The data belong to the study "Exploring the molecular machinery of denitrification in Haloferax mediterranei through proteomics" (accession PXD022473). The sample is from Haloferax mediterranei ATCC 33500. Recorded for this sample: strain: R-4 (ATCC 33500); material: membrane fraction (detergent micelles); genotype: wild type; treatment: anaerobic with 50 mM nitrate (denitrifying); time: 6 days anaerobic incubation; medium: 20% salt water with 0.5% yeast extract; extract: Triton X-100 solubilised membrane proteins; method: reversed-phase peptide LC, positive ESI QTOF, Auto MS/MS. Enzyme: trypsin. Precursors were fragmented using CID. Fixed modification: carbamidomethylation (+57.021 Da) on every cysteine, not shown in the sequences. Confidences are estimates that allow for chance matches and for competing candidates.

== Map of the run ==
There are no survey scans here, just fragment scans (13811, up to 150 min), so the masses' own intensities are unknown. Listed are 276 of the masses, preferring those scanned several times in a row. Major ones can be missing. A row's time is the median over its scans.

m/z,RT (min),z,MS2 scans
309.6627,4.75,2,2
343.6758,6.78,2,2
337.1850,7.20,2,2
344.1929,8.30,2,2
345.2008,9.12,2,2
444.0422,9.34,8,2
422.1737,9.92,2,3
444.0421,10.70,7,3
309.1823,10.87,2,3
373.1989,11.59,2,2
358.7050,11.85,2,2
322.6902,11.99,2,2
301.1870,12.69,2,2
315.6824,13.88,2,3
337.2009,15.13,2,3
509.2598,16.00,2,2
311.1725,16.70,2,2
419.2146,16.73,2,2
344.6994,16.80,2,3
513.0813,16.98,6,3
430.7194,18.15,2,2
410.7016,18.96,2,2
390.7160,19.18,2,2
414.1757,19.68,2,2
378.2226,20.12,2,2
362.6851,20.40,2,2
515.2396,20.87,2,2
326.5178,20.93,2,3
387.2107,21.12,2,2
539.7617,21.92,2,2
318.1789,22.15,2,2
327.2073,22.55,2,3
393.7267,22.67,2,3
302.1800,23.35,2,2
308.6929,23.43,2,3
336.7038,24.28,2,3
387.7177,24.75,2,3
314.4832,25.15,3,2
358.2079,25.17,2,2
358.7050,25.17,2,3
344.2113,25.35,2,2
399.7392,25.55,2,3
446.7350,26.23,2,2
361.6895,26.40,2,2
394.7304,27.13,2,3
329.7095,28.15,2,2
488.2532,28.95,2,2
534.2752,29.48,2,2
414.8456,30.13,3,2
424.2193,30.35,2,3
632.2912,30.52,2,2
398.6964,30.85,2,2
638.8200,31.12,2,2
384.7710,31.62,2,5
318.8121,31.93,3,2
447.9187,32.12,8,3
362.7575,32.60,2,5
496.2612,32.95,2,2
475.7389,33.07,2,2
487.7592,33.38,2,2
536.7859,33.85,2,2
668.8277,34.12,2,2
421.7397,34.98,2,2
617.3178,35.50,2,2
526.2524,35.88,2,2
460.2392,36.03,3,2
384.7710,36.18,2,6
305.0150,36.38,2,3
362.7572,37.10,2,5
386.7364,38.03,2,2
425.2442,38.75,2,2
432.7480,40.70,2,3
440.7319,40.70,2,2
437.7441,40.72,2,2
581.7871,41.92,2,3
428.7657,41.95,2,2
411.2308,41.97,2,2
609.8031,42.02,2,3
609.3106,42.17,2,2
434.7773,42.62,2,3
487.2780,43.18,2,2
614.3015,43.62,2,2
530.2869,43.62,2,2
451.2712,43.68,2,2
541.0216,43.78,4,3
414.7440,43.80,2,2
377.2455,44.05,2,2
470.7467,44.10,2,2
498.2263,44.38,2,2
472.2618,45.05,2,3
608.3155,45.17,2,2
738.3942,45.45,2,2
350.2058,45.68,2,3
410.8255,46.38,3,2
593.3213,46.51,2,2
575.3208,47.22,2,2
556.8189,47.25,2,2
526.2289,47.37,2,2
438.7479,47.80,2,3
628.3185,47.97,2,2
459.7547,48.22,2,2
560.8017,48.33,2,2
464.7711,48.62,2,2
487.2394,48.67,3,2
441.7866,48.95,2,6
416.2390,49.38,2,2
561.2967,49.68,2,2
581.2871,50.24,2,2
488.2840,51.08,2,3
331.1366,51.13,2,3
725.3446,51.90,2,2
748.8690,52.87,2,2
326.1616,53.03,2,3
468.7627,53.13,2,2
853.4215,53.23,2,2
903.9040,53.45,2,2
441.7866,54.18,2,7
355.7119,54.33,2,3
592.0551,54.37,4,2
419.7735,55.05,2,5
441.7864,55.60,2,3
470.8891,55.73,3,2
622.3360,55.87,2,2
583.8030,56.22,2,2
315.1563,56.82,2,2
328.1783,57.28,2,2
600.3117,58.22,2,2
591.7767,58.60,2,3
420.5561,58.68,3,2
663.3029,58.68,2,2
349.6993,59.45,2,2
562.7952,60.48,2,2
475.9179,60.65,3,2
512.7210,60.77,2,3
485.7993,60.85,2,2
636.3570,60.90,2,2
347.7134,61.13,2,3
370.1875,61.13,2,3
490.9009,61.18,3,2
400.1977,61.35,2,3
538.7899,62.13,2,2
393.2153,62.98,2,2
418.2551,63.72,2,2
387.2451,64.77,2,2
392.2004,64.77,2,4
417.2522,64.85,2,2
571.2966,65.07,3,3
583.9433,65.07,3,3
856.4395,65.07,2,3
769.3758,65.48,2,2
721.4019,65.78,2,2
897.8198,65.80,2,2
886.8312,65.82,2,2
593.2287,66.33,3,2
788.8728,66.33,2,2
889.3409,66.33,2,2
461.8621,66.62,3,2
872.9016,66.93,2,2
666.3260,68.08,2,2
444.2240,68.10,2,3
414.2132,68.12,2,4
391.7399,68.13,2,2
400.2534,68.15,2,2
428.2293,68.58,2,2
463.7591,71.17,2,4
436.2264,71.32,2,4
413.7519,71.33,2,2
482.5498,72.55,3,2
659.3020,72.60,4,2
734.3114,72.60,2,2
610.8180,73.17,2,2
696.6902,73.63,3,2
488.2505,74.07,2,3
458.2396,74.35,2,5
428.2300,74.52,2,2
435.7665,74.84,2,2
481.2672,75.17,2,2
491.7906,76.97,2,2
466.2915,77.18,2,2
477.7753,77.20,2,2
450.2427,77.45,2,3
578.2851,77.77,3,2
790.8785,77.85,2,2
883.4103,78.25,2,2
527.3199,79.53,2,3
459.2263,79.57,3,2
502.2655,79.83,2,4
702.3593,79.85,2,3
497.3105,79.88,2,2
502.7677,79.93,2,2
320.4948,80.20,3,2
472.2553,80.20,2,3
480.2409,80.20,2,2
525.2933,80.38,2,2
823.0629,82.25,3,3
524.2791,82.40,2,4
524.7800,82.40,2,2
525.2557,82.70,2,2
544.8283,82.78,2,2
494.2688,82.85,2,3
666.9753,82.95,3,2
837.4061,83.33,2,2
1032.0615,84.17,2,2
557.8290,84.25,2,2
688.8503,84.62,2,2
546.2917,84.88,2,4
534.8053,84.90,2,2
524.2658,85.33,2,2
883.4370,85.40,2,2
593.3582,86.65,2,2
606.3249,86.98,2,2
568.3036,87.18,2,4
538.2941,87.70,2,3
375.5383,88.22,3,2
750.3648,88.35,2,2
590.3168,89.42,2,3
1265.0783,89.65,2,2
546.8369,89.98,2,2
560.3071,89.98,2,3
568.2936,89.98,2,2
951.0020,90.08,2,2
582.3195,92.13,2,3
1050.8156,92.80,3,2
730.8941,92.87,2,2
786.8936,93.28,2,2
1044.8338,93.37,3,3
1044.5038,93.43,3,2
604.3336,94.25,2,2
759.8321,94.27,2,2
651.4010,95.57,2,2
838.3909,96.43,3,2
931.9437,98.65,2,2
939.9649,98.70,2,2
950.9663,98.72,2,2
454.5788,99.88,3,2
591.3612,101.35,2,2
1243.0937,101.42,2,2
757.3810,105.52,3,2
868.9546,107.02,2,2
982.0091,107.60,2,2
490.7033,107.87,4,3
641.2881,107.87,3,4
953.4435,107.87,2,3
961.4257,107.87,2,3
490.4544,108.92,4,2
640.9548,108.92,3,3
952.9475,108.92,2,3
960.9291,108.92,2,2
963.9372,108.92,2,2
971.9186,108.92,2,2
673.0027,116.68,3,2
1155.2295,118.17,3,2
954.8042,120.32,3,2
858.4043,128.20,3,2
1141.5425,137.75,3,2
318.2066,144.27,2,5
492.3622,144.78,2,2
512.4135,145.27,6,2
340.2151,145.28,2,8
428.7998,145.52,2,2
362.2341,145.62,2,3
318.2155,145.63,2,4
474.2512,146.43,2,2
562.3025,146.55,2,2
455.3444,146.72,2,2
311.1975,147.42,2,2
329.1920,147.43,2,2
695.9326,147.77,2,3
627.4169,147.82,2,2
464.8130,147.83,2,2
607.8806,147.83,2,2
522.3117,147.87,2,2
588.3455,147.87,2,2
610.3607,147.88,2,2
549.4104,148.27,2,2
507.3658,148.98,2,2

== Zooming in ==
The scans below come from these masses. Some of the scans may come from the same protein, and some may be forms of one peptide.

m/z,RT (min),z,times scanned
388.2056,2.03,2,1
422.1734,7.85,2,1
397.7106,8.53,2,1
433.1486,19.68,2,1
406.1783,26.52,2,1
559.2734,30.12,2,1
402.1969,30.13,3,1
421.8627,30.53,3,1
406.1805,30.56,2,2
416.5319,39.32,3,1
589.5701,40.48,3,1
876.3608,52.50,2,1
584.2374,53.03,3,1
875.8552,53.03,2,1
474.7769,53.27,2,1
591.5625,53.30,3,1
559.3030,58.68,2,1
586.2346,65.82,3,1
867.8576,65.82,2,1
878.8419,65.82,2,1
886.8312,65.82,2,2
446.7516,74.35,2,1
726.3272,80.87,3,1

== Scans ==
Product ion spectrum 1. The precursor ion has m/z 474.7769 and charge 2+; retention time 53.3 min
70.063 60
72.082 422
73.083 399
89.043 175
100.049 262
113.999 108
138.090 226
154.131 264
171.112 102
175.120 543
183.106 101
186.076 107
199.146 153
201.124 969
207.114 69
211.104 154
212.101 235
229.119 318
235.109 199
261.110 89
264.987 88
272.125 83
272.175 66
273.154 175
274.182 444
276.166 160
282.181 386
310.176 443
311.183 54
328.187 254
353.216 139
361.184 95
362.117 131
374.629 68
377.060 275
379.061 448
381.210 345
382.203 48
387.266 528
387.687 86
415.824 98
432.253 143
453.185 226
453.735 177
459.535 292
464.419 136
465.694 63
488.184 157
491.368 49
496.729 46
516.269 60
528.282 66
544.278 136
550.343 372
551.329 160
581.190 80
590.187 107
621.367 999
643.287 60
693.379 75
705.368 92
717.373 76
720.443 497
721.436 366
Peak assignments: y1 at 175.120 | y2 at 274.182 | y3 at 387.266 | y4 at 550.343 | y5 at 621.367 | y6 at 720.443 | b2 at 229.119 | b3 at 328.187 | b2-18 at 211.104 | b3-18 at 310.176 | b4-18 at 381.210 | b5-18 at 544.278 | a2 at 201.124 | int(VA) at 171.112 | int(VV) at 199.146 | int(AY-28) at 207.114 | int(AY) at 235.109 | immonium V at 72.082
Top candidate: EVVAYLVR [0.99]
From: Probable deoxyhypusine synthase (dhs, I3RA05)

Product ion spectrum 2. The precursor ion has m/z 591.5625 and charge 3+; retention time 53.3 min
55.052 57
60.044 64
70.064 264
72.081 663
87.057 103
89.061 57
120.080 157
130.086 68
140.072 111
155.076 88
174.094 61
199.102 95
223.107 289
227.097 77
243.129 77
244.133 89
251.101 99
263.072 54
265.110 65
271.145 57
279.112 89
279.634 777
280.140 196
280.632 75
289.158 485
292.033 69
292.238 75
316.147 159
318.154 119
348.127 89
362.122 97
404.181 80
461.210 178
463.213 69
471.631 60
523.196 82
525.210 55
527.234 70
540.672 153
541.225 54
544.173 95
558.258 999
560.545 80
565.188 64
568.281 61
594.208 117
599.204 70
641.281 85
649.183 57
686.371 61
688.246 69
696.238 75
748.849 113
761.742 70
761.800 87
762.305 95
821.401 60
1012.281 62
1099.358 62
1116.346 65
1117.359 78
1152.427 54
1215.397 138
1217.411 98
Peak assignments: y2 at 289.158 | y3 at 404.181 | y4 at 461.210 | y5 at 558.258 | y5(2+) at 279.634 | y13(2+) at 761.800 | b2 at 251.101 | b9 at 1116.346 | y5-17 at 541.225 | a1 at 60.044 | a2 at 223.107 | immonium P at 70.064 | immonium V at 72.081 | immonium F at 120.080 | y13(2+) 13C at 762.305 | b9 13C at 1117.359
Top candidate: SYFEMM[Oxidation]DSSVPGDNR and a sodium ion in place of a proton (+21.982 Da), position not fixed by the fragments [0.20]; or SYFEM[Oxidation]MDSSVPGDNR plus a sodium ion in place of a proton (+21.982 Da), site not determined [0.20]
From: PHA granule-associated protein PhaP (phaP, I3R9Z2), if the peptide is right

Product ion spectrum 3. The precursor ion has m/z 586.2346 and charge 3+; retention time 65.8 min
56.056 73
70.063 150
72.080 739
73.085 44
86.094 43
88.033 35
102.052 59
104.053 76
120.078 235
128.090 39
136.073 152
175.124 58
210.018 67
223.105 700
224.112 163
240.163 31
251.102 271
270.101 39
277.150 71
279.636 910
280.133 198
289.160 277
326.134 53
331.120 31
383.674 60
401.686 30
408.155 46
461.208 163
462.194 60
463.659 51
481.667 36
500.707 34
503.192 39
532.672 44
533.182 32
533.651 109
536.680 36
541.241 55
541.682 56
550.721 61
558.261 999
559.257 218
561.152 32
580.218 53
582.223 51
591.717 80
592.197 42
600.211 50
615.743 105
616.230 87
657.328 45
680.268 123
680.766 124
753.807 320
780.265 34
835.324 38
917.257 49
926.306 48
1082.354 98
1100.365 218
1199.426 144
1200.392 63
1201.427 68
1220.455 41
Peak assignments: y2 at 289.160 | y4 at 461.208 | y5 at 558.261 | y5(2+) at 279.636 | y6 at 657.328 | y11(2+) at 615.743 | y12(2+) at 680.268 | y13(2+) at 753.807 | y14(2+) at 835.324 | b2 at 251.102 | b7 at 926.306 | b9 at 1100.365 | b10 at 1199.426 | y5-17 at 541.241 | b9-18 at 1082.354 | a2 at 223.105 | int(FEM) at 408.155 | immonium P at 70.063 | immonium V at 72.080 | immonium M at 104.053 | immonium Y at 136.073 | y12(2+) 13C at 680.766
Top candidate: SYFEMMDSSVPGDNR plus a sodium ion in place of a proton (+21.982 Da), site not determined [0.90]
From: PHA granule-associated protein PhaP (phaP, I3R9Z2)

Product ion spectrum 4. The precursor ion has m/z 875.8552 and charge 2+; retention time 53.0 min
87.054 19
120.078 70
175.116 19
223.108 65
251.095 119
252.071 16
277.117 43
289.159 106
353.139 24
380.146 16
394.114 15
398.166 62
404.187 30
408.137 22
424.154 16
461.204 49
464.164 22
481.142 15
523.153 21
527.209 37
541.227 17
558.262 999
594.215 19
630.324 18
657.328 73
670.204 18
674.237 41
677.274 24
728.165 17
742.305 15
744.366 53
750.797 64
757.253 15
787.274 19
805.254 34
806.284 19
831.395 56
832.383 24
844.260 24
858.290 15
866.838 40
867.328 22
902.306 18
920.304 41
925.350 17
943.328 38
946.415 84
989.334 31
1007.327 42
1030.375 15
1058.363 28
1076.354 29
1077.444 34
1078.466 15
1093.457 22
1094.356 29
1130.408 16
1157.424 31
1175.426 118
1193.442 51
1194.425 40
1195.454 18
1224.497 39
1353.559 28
Relative to scan 3, the neutral mass is about 5.99 Da lighter. Recurring here: scan 3's y2, y4, y5 and y6. Shifted by that mass, divided by the ion's charge: scan 3's b7 to 920.304, b9 to 1094.356, b10 to 1193.442, y12(2+) to 677.274, y13(2+) to 750.797.
Peak assignments: y1 at 175.116 | y2 at 289.159 | y3 at 404.187 | y4 at 461.204 | y5 at 558.262 | y6 at 657.328 | y7 at 744.366 | y8 at 831.395 | y9 at 946.415 | y10 at 1077.444 | y11 at 1224.497 | y12 at 1353.559 | y12(2+) at 677.274 | y13(2+) at 750.797 | b3 at 398.166 | b4 at 527.209 | b5 at 674.237 | b7 at 920.304 | b8 at 1007.327 | b9 at 1094.356 | b10 at 1193.442 | y5-17 at 541.227 | y13-17(2+) at 742.305 | b6-18 at 787.274 | b7-18 at 902.306 | b8-18 at 989.334 | b9-64 at 1030.375 | b9-18 at 1076.354 | b10-18 at 1175.426 | a2 at 223.108 | prec-18(2+) at 866.838 | prec-17(2+) at 867.328 | int(FE) at 277.117 | int(M[Oxidation]MDS) at 481.142 | immonium N at 87.054 | immonium F at 120.078
Top candidate: SYFEM[Oxidation]MDSSVPGDNR [0.90]; or SYFEMM[Oxidation]DSSVPGDNR [0.05]
From: PHA granule-associated protein PhaP (phaP, I3R9Z2)

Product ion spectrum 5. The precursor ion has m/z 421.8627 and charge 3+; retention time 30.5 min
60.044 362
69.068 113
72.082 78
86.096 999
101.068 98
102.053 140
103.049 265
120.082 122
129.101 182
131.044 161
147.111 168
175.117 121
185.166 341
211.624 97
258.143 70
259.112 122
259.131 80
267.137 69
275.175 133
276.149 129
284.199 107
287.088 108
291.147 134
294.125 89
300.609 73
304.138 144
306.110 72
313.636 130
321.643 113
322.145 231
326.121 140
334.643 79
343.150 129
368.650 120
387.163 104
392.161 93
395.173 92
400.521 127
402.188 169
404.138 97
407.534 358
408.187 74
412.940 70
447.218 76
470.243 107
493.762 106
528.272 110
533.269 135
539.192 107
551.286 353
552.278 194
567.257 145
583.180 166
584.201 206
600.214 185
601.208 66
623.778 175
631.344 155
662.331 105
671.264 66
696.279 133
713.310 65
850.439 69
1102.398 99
Peak assignments: y1 at 147.111 | y2 at 275.175 | y3(2+) at 211.624 | y4 at 551.286 | y4(2+) at 276.149 | y8(2+) at 493.762 | b1 at 131.044 | b5 at 600.214 | b5(2+) at 300.609 | b6 at 713.310 | y2-17 at 258.143 | y4-18 at 533.269 | y4-18(2+) at 267.137 | b6-17 at 696.279 | a1 at 103.049 | immonium S at 60.044 | immonium L/I at 86.096 | immonium F at 120.082
Top candidate: [Carbamyl]-SM[Oxidation]HQGIEFQK [0.85]
From: PHA granule-associated protein PhaP (phaP, I3R9Z2)

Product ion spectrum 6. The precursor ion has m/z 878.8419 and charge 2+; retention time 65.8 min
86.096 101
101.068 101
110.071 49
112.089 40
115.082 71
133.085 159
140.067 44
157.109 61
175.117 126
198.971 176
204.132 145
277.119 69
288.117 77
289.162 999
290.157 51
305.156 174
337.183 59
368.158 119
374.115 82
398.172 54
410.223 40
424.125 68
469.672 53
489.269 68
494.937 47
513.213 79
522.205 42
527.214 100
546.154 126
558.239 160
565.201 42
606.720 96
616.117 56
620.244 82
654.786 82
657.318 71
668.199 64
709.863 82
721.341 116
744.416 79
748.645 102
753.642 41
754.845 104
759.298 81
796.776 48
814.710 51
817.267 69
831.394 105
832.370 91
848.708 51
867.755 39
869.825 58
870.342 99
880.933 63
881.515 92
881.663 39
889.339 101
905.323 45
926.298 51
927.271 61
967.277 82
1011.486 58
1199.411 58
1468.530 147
Peak assignments: y1 at 175.117 | y2 at 289.162 | y8 at 831.394 | b3 at 398.172 | b4 at 527.214 | b7 at 926.298 | b13 at 1468.530 | y1-18 at 157.109 | prec-17(2+) at 870.342
Top candidate: SYFEMMDSSVPGDNR with a sodium ion in place of a proton (+21.982 Da) (unlocalised) [0.35]
From: PHA granule-associated protein PhaP (phaP, I3R9Z2), if the peptide is right

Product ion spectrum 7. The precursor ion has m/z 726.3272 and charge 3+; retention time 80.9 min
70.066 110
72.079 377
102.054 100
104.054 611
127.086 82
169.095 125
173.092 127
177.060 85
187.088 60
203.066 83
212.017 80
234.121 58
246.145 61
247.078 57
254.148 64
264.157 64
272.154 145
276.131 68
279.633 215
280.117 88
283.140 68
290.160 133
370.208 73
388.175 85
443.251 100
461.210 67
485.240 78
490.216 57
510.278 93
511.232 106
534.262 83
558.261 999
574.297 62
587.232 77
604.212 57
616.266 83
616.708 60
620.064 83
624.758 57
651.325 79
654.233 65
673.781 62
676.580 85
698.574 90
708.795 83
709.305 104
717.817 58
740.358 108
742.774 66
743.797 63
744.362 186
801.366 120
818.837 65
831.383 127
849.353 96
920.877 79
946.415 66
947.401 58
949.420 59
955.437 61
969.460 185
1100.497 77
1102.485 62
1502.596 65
Peak assignments: y4 at 461.210 | y5 at 558.261 | y5(2+) at 279.633 | y7 at 744.362 | y8 at 831.383 | y9 at 946.415 | b2 at 173.092 | b3 at 272.154 | b4 at 443.251 | b8 at 969.460 | b8(2+) at 485.240 | b9 at 1100.497 | b10(2+) at 616.266 | b11(2+) at 673.781 | b3-18 at 254.148 | b12-17(2+) at 708.795 | b13-18 at 1502.596 | b14-18(2+) at 801.366 | int(DS) at 203.066 | immonium P at 70.066 | immonium V at 72.079 | immonium E at 102.054 | immonium M at 104.054
Top candidate: TAVK[Carbamyl]SYFEMMDSSVPGDNR [0.35]
From: PHA granule-associated protein PhaP (phaP, I3R9Z2), if the peptide is right

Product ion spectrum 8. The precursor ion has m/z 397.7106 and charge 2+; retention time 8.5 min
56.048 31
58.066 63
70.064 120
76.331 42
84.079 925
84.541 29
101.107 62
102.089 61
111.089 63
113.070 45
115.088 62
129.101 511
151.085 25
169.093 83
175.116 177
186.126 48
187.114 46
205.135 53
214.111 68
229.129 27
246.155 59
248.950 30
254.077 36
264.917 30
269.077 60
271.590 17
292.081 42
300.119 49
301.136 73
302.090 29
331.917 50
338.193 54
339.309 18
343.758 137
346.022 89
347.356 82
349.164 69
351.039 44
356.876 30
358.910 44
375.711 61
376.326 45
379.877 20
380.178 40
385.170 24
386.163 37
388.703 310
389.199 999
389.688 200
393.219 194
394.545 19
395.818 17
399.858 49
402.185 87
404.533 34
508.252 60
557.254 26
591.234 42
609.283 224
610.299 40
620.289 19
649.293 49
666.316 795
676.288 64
Peak assignments: y1 at 175.116 | y2 at 246.155 | y3 at 393.219 | y4 at 508.252 | y6 at 666.316 | b2 at 186.126 | y2-17 at 229.129 | y6-17 at 649.293 | b4-17 at 385.170 | a1 at 101.107 | prec-18(2+) at 388.703 | prec-17(2+) at 389.199 | immonium K-17 at 84.079
Top candidate: KGTDFAR [0.99]
From: PHA granule-associated protein PhaP (phaP, I3R9Z2)

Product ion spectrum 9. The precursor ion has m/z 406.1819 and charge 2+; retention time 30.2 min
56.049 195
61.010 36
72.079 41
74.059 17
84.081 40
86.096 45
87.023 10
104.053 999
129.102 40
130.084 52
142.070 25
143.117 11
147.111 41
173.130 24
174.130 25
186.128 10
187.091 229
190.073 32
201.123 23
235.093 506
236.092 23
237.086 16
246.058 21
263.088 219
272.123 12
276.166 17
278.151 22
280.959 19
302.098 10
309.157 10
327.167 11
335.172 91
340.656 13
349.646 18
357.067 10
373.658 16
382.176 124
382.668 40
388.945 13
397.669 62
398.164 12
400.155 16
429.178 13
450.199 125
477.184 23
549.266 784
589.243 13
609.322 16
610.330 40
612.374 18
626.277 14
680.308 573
Peak assignments: y1 at 147.111 | y2 at 278.151 | y3 at 335.172 | y4 at 450.199 | y5 at 549.266 | y6 at 680.308 | y6(2+) at 340.656 | b2 at 263.088 | b4 at 477.184 | y1-18 at 129.102 | y1-17 at 130.084 | a2 at 235.093 | prec-17(2+) at 397.669 | int(VDG) at 272.123 | immonium V at 72.079 | immonium K-17 at 84.081 | immonium M at 104.053
Top candidate: MMVDGMK [0.90]
From: PHA granule-associated protein PhaP (phaP, I3R9Z2)

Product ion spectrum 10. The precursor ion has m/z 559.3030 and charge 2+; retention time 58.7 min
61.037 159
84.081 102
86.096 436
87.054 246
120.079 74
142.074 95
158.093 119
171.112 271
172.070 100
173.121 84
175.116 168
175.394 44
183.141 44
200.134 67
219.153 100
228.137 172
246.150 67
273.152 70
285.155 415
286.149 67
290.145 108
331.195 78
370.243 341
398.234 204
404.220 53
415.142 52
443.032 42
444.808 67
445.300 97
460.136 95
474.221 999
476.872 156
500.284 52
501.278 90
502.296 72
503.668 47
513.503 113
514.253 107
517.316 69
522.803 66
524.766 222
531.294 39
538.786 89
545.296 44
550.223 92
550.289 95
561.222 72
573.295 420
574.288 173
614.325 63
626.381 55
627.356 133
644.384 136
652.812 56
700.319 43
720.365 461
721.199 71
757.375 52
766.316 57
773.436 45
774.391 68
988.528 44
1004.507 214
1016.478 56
Peak assignments: y1 at 175.116 | y2 at 290.145 | y5 at 573.295 | y6 at 720.365 | y9 at 1004.507 | b2 at 171.112 | b3 at 285.155 | b4 at 398.234 | b6 at 644.384 | y1-17 at 158.093 | b6-17 at 627.356 | a4 at 370.243 | prec-18(2+) at 550.289 | immonium L/I at 86.096 | immonium N at 87.054 | immonium F at 120.079
Top candidate: LGNLFVPSDR [0.99]
From: Probable deoxyhypusine synthase (dhs, I3RA05)

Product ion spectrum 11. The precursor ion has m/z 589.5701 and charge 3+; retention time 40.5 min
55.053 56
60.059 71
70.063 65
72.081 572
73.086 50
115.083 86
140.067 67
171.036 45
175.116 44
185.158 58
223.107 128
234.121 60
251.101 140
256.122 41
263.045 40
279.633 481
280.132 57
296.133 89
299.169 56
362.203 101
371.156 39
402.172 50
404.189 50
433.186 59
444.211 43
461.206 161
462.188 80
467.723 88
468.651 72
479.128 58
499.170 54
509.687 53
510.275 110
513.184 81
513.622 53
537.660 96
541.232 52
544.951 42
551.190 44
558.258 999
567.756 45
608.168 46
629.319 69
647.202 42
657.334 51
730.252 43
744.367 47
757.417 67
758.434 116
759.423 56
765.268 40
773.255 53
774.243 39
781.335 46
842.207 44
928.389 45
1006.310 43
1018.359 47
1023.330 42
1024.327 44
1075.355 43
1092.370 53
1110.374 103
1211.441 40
Relative to scan 4, this peptide measures about 15.99 Da heavier. Shared peaks include that scan's y1, y3, y4, y5, y6 and y7. Moved by the same mass: scan 4's b8 to 1023.330.
Peak assignments: y1 at 175.116 | y3 at 404.189 | y4 at 461.206 | y5 at 558.258 | y5(2+) at 279.633 | y6 at 657.334 | y7 at 744.367 | b2 at 251.101 | b8 at 1023.330 | b9 at 1110.374 | y5-17 at 541.232 | y9-18 at 928.389 | b9-18 at 1092.370 | a2 at 223.107 | immonium P at 70.063 | immonium V at 72.081 | immonium V 13C at 73.086 | b8 13C at 1024.327
Top candidate: SYFEM[Oxidation]M[Oxidation]DSSVPGDNR [0.99]
From: PHA granule-associated protein PhaP (phaP, I3R9Z2)

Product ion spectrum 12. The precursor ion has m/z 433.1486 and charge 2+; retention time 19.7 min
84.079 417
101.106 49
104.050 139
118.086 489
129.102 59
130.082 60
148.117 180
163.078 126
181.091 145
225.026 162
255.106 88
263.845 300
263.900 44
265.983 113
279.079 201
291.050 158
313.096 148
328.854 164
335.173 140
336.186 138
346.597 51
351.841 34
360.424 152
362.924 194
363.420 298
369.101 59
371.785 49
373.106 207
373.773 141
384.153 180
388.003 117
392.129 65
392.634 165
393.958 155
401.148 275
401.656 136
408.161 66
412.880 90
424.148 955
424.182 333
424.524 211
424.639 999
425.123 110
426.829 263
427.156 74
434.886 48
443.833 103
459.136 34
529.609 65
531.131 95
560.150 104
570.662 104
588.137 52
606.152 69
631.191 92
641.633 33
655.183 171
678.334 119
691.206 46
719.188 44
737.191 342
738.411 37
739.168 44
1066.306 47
Peak assignments: y3 at 335.173 | b2 at 279.079 | b4 at 531.131 | b5 at 588.137 | b6 at 719.188 | y1-18 at 129.102 | b6-64 at 655.183 | a5 at 560.150 | prec-64(2+) at 401.148 | prec-18(2+) at 424.148 | prec-17(2+) at 424.639 | immonium K-17 at 84.079 | immonium K at 101.106 | immonium M at 104.050
Top candidate: M[Oxidation]MVDGMK with a calcium ion in place of two protons (+37.947 Da); the site is not settled [0.15]; or MM[Oxidation]VDGMK plus a calcium ion in place of two protons (+37.947 Da), site not determined [0.10]
From: PHA granule-associated protein PhaP (phaP, I3R9Z2), if the peptide is right

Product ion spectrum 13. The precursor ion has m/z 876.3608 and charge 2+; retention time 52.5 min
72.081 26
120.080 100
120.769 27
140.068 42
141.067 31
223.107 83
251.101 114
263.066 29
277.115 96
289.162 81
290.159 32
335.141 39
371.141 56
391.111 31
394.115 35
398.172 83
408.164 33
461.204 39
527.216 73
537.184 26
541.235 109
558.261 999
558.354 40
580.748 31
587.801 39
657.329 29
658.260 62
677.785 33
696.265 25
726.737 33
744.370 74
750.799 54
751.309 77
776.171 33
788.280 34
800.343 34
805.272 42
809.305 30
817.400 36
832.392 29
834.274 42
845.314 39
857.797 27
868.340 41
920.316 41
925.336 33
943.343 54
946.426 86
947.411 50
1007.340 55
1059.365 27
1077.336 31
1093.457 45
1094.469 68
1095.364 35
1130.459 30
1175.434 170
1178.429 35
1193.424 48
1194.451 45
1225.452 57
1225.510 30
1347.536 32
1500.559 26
Peak assignments: y2 at 289.162 | y4 at 461.204 | y5 at 558.261 | y6 at 657.329 | y7 at 744.370 | y9 at 946.426 | y10 at 1093.457 | y13(2+) at 750.799 | b2 at 251.101 | b3 at 398.172 | b4 at 527.216 | b5 at 658.260 | b7 at 920.316 | b8 at 1007.340 | b12 at 1347.536 | y5-17 at 541.235 | b8-64 at 943.343 | b10-18 at 1175.434 | a2 at 223.107 | immonium V at 72.081 | immonium F at 120.080 | y10 13C at 1094.469
Top candidate: SYFEMM[Oxidation]DSSVPGDNR with an M+1 precursor [0.90]
From: PHA granule-associated protein PhaP (phaP, I3R9Z2)

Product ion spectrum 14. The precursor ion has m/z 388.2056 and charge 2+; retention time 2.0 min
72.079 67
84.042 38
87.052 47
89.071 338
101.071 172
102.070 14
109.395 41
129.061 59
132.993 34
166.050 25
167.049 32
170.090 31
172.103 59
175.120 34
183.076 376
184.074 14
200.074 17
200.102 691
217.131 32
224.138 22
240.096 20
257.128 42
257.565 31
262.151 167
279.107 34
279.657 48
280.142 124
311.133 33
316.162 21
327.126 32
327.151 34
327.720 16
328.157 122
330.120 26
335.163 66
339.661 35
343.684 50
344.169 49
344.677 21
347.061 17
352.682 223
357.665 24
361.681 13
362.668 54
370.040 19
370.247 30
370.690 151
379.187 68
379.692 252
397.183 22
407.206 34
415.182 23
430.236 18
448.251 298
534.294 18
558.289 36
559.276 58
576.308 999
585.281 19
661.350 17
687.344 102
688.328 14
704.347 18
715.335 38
Peak assignments: y1 at 175.120 | y2 at 262.151 | y4 at 448.251 | y5 at 576.308 | y6(2+) at 352.682 | b2 at 200.102 | b3 at 328.157 | y4-18 at 430.236 | y5-18 at 558.289 | y5-17 at 559.276 | y5-18(2+) at 279.657 | y5-17(2+) at 280.142 | y6-17 at 687.344 | y6-18(2+) at 343.684 | y6-17(2+) at 344.169 | b2-17 at 183.076 | b3-17 at 311.133 | b4-18 at 397.183 | prec-17(2+) at 379.692 | immonium V at 72.079 | immonium Q at 101.071
Top candidate: AQQSVSR [0.98]
From: PHA granule-associated protein PhaP (phaP, I3R9Z2)

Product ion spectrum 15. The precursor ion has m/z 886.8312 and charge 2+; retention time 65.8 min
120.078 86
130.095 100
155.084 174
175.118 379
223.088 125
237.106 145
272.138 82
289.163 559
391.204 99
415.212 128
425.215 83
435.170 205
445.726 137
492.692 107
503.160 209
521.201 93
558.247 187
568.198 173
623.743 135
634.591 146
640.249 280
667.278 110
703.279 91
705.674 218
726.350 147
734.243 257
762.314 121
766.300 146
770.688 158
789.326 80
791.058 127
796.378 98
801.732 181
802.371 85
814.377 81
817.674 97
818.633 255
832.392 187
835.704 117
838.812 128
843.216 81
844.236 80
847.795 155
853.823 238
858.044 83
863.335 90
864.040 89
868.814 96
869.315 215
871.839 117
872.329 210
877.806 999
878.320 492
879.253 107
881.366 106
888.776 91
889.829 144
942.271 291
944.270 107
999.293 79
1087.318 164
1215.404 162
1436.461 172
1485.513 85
Peak assignments: y1 at 175.118 | y2 at 289.163 | y9(2+) at 492.692 | b7 at 942.271 | b10 at 1215.404 | y2-17 at 272.138 | y7-18 at 726.350 | y8-17 at 814.377 | b5-18 at 640.249 | prec-17(2+) at 878.320 | immonium F at 120.078
Top candidate: SYFEMMDSSVPGDNR, carrying a calcium ion in place of two protons (+37.947 Da) at an undetermined site [0.30]
From: PHA granule-associated protein PhaP (phaP, I3R9Z2), if the peptide is right

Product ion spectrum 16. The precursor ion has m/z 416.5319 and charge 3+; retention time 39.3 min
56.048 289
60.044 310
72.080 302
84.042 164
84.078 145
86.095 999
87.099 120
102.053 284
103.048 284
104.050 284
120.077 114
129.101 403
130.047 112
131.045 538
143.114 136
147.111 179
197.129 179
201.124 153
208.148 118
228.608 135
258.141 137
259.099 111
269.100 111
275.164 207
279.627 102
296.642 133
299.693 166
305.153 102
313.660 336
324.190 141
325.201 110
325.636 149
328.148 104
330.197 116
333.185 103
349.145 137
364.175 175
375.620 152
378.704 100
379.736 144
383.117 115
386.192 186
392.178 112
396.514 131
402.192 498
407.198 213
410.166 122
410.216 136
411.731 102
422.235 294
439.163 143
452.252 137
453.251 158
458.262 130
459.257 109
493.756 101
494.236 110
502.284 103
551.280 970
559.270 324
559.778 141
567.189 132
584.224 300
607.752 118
Relative to scan 5, the neutral mass is about 15.99 Da lighter. The peaks in common include scan 5's b1, y1, y4 and y8(2+). Moved by the same mass: scan 5's b5 to 584.224.
Peak assignments: y1 at 147.111 | y3 at 422.235 | y4 at 551.280 | y8(2+) at 493.756 | y9(2+) at 559.270 | b1 at 131.045 | b5 at 584.224 | y1-18 at 129.101 | y2-17 at 258.141 | b5-17 at 567.189 | immonium S at 60.044 | immonium L/I at 86.095 | immonium M at 104.050 | immonium L/I 13C at 87.099
Top candidate: [Carbamyl]-SMHQGIEFQK [0.85]
From: PHA granule-associated protein PhaP (phaP, I3R9Z2)

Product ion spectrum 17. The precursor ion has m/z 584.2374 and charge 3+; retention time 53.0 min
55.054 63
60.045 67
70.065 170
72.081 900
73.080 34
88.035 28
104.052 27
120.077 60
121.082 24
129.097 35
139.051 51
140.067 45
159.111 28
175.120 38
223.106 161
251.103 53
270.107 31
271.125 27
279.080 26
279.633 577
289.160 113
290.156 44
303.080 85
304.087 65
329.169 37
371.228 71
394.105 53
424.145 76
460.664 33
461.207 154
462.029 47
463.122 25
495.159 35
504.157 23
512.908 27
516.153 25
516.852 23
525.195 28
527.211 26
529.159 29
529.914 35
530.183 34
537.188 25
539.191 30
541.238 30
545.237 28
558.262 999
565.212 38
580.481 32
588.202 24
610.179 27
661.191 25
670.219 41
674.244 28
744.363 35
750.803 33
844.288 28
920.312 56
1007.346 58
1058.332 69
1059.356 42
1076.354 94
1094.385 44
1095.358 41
Same neutral mass as scan 4, in a different charge state and at about the same time. The peaks in common include that scan's b7, b8, y1, y2, y4, y5, y7 and y13(2+).
Peak assignments: y1 at 175.120 | y2 at 289.160 | y4 at 461.207 | y5 at 558.262 | y5(2+) at 279.633 | y6(2+) at 329.169 | y7 at 744.363 | y13(2+) at 750.803 | b2 at 251.103 | b4 at 527.211 | b5 at 674.244 | b7 at 920.312 | b8 at 1007.346 | b9 at 1094.385 | y5-17 at 541.238 | y5-17(2+) at 271.125 | b9-18 at 1076.354 | a1 at 60.045 | a2 at 223.106 | int(PGD) at 270.107 | int(M[Oxidation]M) at 279.080 | immonium P at 70.065 | immonium V at 72.081 | immonium M at 104.052
Top candidate: SYFEM[Oxidation]MDSSVPGDNR [0.90]; or SYFEMM[Oxidation]DSSVPGDNR [0.10]
From: PHA granule-associated protein PhaP (phaP, I3R9Z2)

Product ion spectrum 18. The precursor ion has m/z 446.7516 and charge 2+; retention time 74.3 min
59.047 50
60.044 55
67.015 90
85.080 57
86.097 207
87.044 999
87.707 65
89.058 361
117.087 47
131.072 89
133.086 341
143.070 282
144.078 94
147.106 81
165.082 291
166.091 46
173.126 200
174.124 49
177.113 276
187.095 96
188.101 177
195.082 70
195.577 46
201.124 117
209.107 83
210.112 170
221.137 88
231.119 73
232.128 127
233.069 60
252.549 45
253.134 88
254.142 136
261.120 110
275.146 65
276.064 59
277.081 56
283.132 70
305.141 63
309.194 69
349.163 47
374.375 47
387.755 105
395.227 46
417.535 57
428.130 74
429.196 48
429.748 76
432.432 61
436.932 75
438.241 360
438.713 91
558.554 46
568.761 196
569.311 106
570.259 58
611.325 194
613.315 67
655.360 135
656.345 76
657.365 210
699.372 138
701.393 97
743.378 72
Peak assignments: no ion series assigned
Top candidate: unassigned

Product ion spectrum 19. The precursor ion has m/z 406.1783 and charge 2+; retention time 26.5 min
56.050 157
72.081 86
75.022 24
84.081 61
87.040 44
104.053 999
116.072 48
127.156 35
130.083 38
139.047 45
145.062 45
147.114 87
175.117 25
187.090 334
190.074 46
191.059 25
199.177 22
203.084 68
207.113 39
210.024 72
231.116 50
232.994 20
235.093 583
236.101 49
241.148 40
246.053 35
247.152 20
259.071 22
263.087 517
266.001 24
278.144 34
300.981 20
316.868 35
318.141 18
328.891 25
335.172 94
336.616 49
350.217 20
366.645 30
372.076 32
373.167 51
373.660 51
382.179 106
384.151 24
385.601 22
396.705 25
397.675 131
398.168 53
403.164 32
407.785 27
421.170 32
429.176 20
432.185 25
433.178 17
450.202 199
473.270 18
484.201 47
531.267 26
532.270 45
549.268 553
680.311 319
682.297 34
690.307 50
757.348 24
The same precursor as scan 9, but 4 min earlier. The peaks in common include scan 9's b2, y1, y3, y4, y5 and y6.
Peak assignments: y1 at 147.114 | y3 at 335.172 | y4 at 450.202 | y5 at 549.268 | y6 at 680.311 | b2 at 263.087 | y4-18 at 432.185 | y4-17 at 433.178 | y5-18 at 531.267 | a2 at 235.093 | int(MV) at 231.116 | int(MVDG) at 403.164 | immonium V at 72.081 | immonium K-17 at 84.081 | immonium M at 104.053
Top candidate: MMVDGMK [0.98]
From: PHA granule-associated protein PhaP (phaP, I3R9Z2)

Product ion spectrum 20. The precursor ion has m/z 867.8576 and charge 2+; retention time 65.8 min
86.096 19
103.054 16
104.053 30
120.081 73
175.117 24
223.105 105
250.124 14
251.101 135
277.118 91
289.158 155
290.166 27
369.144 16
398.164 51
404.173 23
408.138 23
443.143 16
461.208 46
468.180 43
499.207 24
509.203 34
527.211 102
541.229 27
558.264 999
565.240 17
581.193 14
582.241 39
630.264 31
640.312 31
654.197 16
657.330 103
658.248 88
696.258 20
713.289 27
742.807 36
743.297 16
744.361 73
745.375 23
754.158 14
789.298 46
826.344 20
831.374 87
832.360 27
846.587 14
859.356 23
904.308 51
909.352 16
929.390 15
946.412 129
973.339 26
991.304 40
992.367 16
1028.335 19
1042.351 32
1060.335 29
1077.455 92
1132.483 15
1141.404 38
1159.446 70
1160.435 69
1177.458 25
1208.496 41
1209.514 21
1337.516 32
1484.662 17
Compared with scan 17, the neutral mass is about 15.99 Da lighter. Shared peaks include scan 17's b2, b4, y1, y2, y4, y5 and y7. Shifted by that mass, divided by the ion's charge: scan 17's b5 to 658.248, b7 to 904.308, y13(2+) to 742.807.
Peak assignments: y1 at 175.117 | y2 at 289.158 | y4 at 461.208 | y5 at 558.264 | y6 at 657.330 | y7 at 744.361 | y8 at 831.374 | y9 at 946.412 | y10 at 1077.455 | y11 at 1208.496 | y12 at 1337.516 | y13(2+) at 742.807 | b2 at 251.101 | b3 at 398.164 | b4 at 527.211 | b5 at 658.248 | b6 at 789.298 | b7 at 904.308 | b10 at 1177.458 | y5-17 at 541.229 | y6-17 at 640.312 | y9-17 at 929.390 | b4-18 at 509.203 | b8-18 at 973.339 | b10-18 at 1159.446 | a2 at 223.105 | prec-17(2+) at 859.356 | int(FE) at 277.118 | immonium M at 104.053 | immonium F at 120.081
Top candidate: SYFEMMDSSVPGDNR [0.99]
From: PHA granule-associated protein PhaP (phaP, I3R9Z2)

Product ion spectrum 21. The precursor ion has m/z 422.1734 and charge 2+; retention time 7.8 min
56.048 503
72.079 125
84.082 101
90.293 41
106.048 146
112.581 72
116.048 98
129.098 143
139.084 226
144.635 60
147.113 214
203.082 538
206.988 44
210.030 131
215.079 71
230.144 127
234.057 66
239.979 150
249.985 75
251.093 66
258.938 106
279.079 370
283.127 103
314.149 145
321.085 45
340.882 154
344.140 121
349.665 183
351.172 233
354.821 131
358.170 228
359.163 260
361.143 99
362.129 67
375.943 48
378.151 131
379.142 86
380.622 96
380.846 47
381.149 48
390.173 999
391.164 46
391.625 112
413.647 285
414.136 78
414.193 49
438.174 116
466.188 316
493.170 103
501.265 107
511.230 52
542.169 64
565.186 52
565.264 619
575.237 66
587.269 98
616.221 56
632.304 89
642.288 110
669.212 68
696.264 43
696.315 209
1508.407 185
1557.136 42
Peak assignments: y1 at 147.113 | y3 at 351.172 | y4 at 466.188 | y5 at 565.264 | y6 at 696.315 | b2 at 279.079 | b3 at 378.151 | b4 at 493.170 | y5-64 at 501.265 | y6-64 at 632.304 | a2 at 251.093 | prec-64(2+) at 390.173 | immonium V at 72.079 | immonium K-17 at 84.082
Top candidate: M[Oxidation]MVDGM[Oxidation]K [0.80]; or MM[Oxidation]VDGM[Oxidation]K [0.15]
From: PHA granule-associated protein PhaP (phaP, I3R9Z2)

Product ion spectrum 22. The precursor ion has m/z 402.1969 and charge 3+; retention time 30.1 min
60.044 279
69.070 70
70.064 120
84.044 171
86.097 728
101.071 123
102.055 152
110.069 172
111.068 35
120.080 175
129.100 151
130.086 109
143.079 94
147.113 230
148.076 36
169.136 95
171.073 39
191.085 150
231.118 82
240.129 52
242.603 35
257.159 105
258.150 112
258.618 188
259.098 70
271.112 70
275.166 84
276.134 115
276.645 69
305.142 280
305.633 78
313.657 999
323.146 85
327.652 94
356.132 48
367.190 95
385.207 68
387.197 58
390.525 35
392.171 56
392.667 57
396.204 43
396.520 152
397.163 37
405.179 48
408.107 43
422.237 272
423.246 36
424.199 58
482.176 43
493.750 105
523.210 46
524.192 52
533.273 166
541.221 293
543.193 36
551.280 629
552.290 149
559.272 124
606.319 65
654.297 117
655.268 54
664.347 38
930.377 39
Relative to scan 16, the neutral mass is about 43.00 Da lighter. Shared peaks include scan 16's y1, y3, y4, y8(2+) and y9(2+). Moved by the same mass: scan 16's b5 to 541.221.
Peak assignments: y1 at 147.113 | y2 at 275.166 | y3 at 422.237 | y4 at 551.280 | y8(2+) at 493.750 | y9(2+) at 559.272 | b3 at 356.132 | b4(2+) at 242.603 | b5 at 541.221 | b5(2+) at 271.112 | b6 at 654.297 | b6(2+) at 327.652 | b7(2+) at 392.171 | y1-18 at 129.100 | y1-17 at 130.086 | y2-18 at 257.159 | y2-17 at 258.150 | y4-18 at 533.273 | b5-18 at 523.210 | b5-17 at 524.192 | a1 at 60.044 | a2 at 191.085 | prec-17(3+) at 396.520 | int(FQ) at 276.134 | int(HQG) at 323.146 | int(MHQ) at 397.163 | immonium E-18 at 84.044 | immonium L/I at 86.097 | immonium Q at 101.071 | immonium E at 102.055 | immonium H at 110.069 | immonium F at 120.080
Top candidate: SMHQGIEFQK [0.99]
From: PHA granule-associated protein PhaP (phaP, I3R9Z2)

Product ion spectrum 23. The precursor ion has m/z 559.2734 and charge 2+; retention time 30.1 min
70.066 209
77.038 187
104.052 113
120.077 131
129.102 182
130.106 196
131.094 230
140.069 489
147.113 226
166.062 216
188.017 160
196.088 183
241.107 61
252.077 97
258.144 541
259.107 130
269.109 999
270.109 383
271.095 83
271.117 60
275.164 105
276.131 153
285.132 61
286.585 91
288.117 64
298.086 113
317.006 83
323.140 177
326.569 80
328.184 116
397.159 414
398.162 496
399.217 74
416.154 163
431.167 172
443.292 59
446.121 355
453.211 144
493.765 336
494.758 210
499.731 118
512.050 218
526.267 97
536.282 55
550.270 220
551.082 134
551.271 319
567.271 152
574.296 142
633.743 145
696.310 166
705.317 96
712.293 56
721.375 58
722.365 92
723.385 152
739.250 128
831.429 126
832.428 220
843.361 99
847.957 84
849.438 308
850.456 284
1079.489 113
Against scan 5, the neutral mass is about 146.03 Da lighter. Shared peaks include that scan's y1 and y8(2+). Moved by the same mass: that scan's b6 to 567.271 (b5 here).
Peak assignments: y1 at 147.113 | y6 at 721.375 | y7 at 849.438 | y8(2+) at 493.765 | b2 at 269.109 | b3 at 397.159 | b5 at 567.271 | b6 at 696.310 | y1-18 at 129.102 | y2-17 at 258.144 | y7-18 at 831.429 | y7-17 at 832.428 | a2 at 241.107 | prec-18(2+) at 550.270 | immonium M at 104.052
Top candidate: MHQGIEFQK [0.99]
From: PHA granule-associated protein PhaP (phaP, I3R9Z2)

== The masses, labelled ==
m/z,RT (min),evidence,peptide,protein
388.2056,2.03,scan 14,AQQSVSR,phaP
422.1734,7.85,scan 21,M[Oxidation]MVDGM[Oxidation]K (site uncertain),phaP
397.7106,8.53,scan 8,KGTDFAR,phaP
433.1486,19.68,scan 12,M[Oxidation]MVDGMK with a calcium ion in place of two protons (+37.947 Da) (unlocalised) (only a guess),"phaP, if the peptide is right"
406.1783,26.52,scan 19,MMVDGMK,phaP
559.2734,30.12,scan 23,MHQGIEFQK,phaP
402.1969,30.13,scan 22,SMHQGIEFQK,phaP
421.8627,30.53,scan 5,[Carbamyl]-SM[Oxidation]HQGIEFQK,phaP
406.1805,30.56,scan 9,MMVDGMK,phaP
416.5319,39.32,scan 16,[Carbamyl]-SMHQGIEFQK,phaP
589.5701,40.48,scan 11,SYFEM[Oxidation]M[Oxidation]DSSVPGDNR,phaP
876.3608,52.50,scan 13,SYFEMM[Oxidation]DSSVPGDNR with an M+1 precursor,phaP
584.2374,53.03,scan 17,SYFEM[Oxidation]MDSSVPGDNR (site uncertain),phaP
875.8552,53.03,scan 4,SYFEM[Oxidation]MDSSVPGDNR (site uncertain),phaP
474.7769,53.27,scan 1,EVVAYLVR,dhs
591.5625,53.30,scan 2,SYFEMM[Oxidation]DSSVPGDNR + a sodium ion in place of a proton (+21.982 Da) (site open) (only a guess),"phaP, if the peptide is right"
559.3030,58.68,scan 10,LGNLFVPSDR,dhs
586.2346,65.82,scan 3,"SYFEMMDSSVPGDNR and a sodium ion in place of a proton (+21.982 Da), position not fixed by the fragments",phaP
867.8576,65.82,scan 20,SYFEMMDSSVPGDNR,phaP
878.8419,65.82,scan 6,"SYFEMMDSSVPGDNR, carrying a sodium ion in place of a proton (+21.982 Da) at an undetermined site (only a guess)","phaP, if the peptide is right"
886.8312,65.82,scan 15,"SYFEMMDSSVPGDNR plus a calcium ion in place of two protons (+37.947 Da), site not determined (only a guess)","phaP, if the peptide is right"
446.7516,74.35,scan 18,unknown,-
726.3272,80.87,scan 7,TAVK[Carbamyl]SYFEMMDSSVPGDNR (only a guess),"phaP, if the peptide is right"

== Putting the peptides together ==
- Scans 1 and 10: 2 peptides of Probable deoxyhypusine synthase (dhs, I3RA05). These scans cover residues 83-90 and 135-144 of its 327 residues.
- Scans 3, 4, 5, 8, 9, 11, 13, 14, 16, 17, 19, 20, 21, 22 and 23: 6 peptides of PHA granule-associated protein PhaP (phaP, I3R9Z2). These scans cover residues 25-34, 39-59 and 64-78 of its 154 residues. Scans 2, 6, 7, 12 and 15 may belong here too.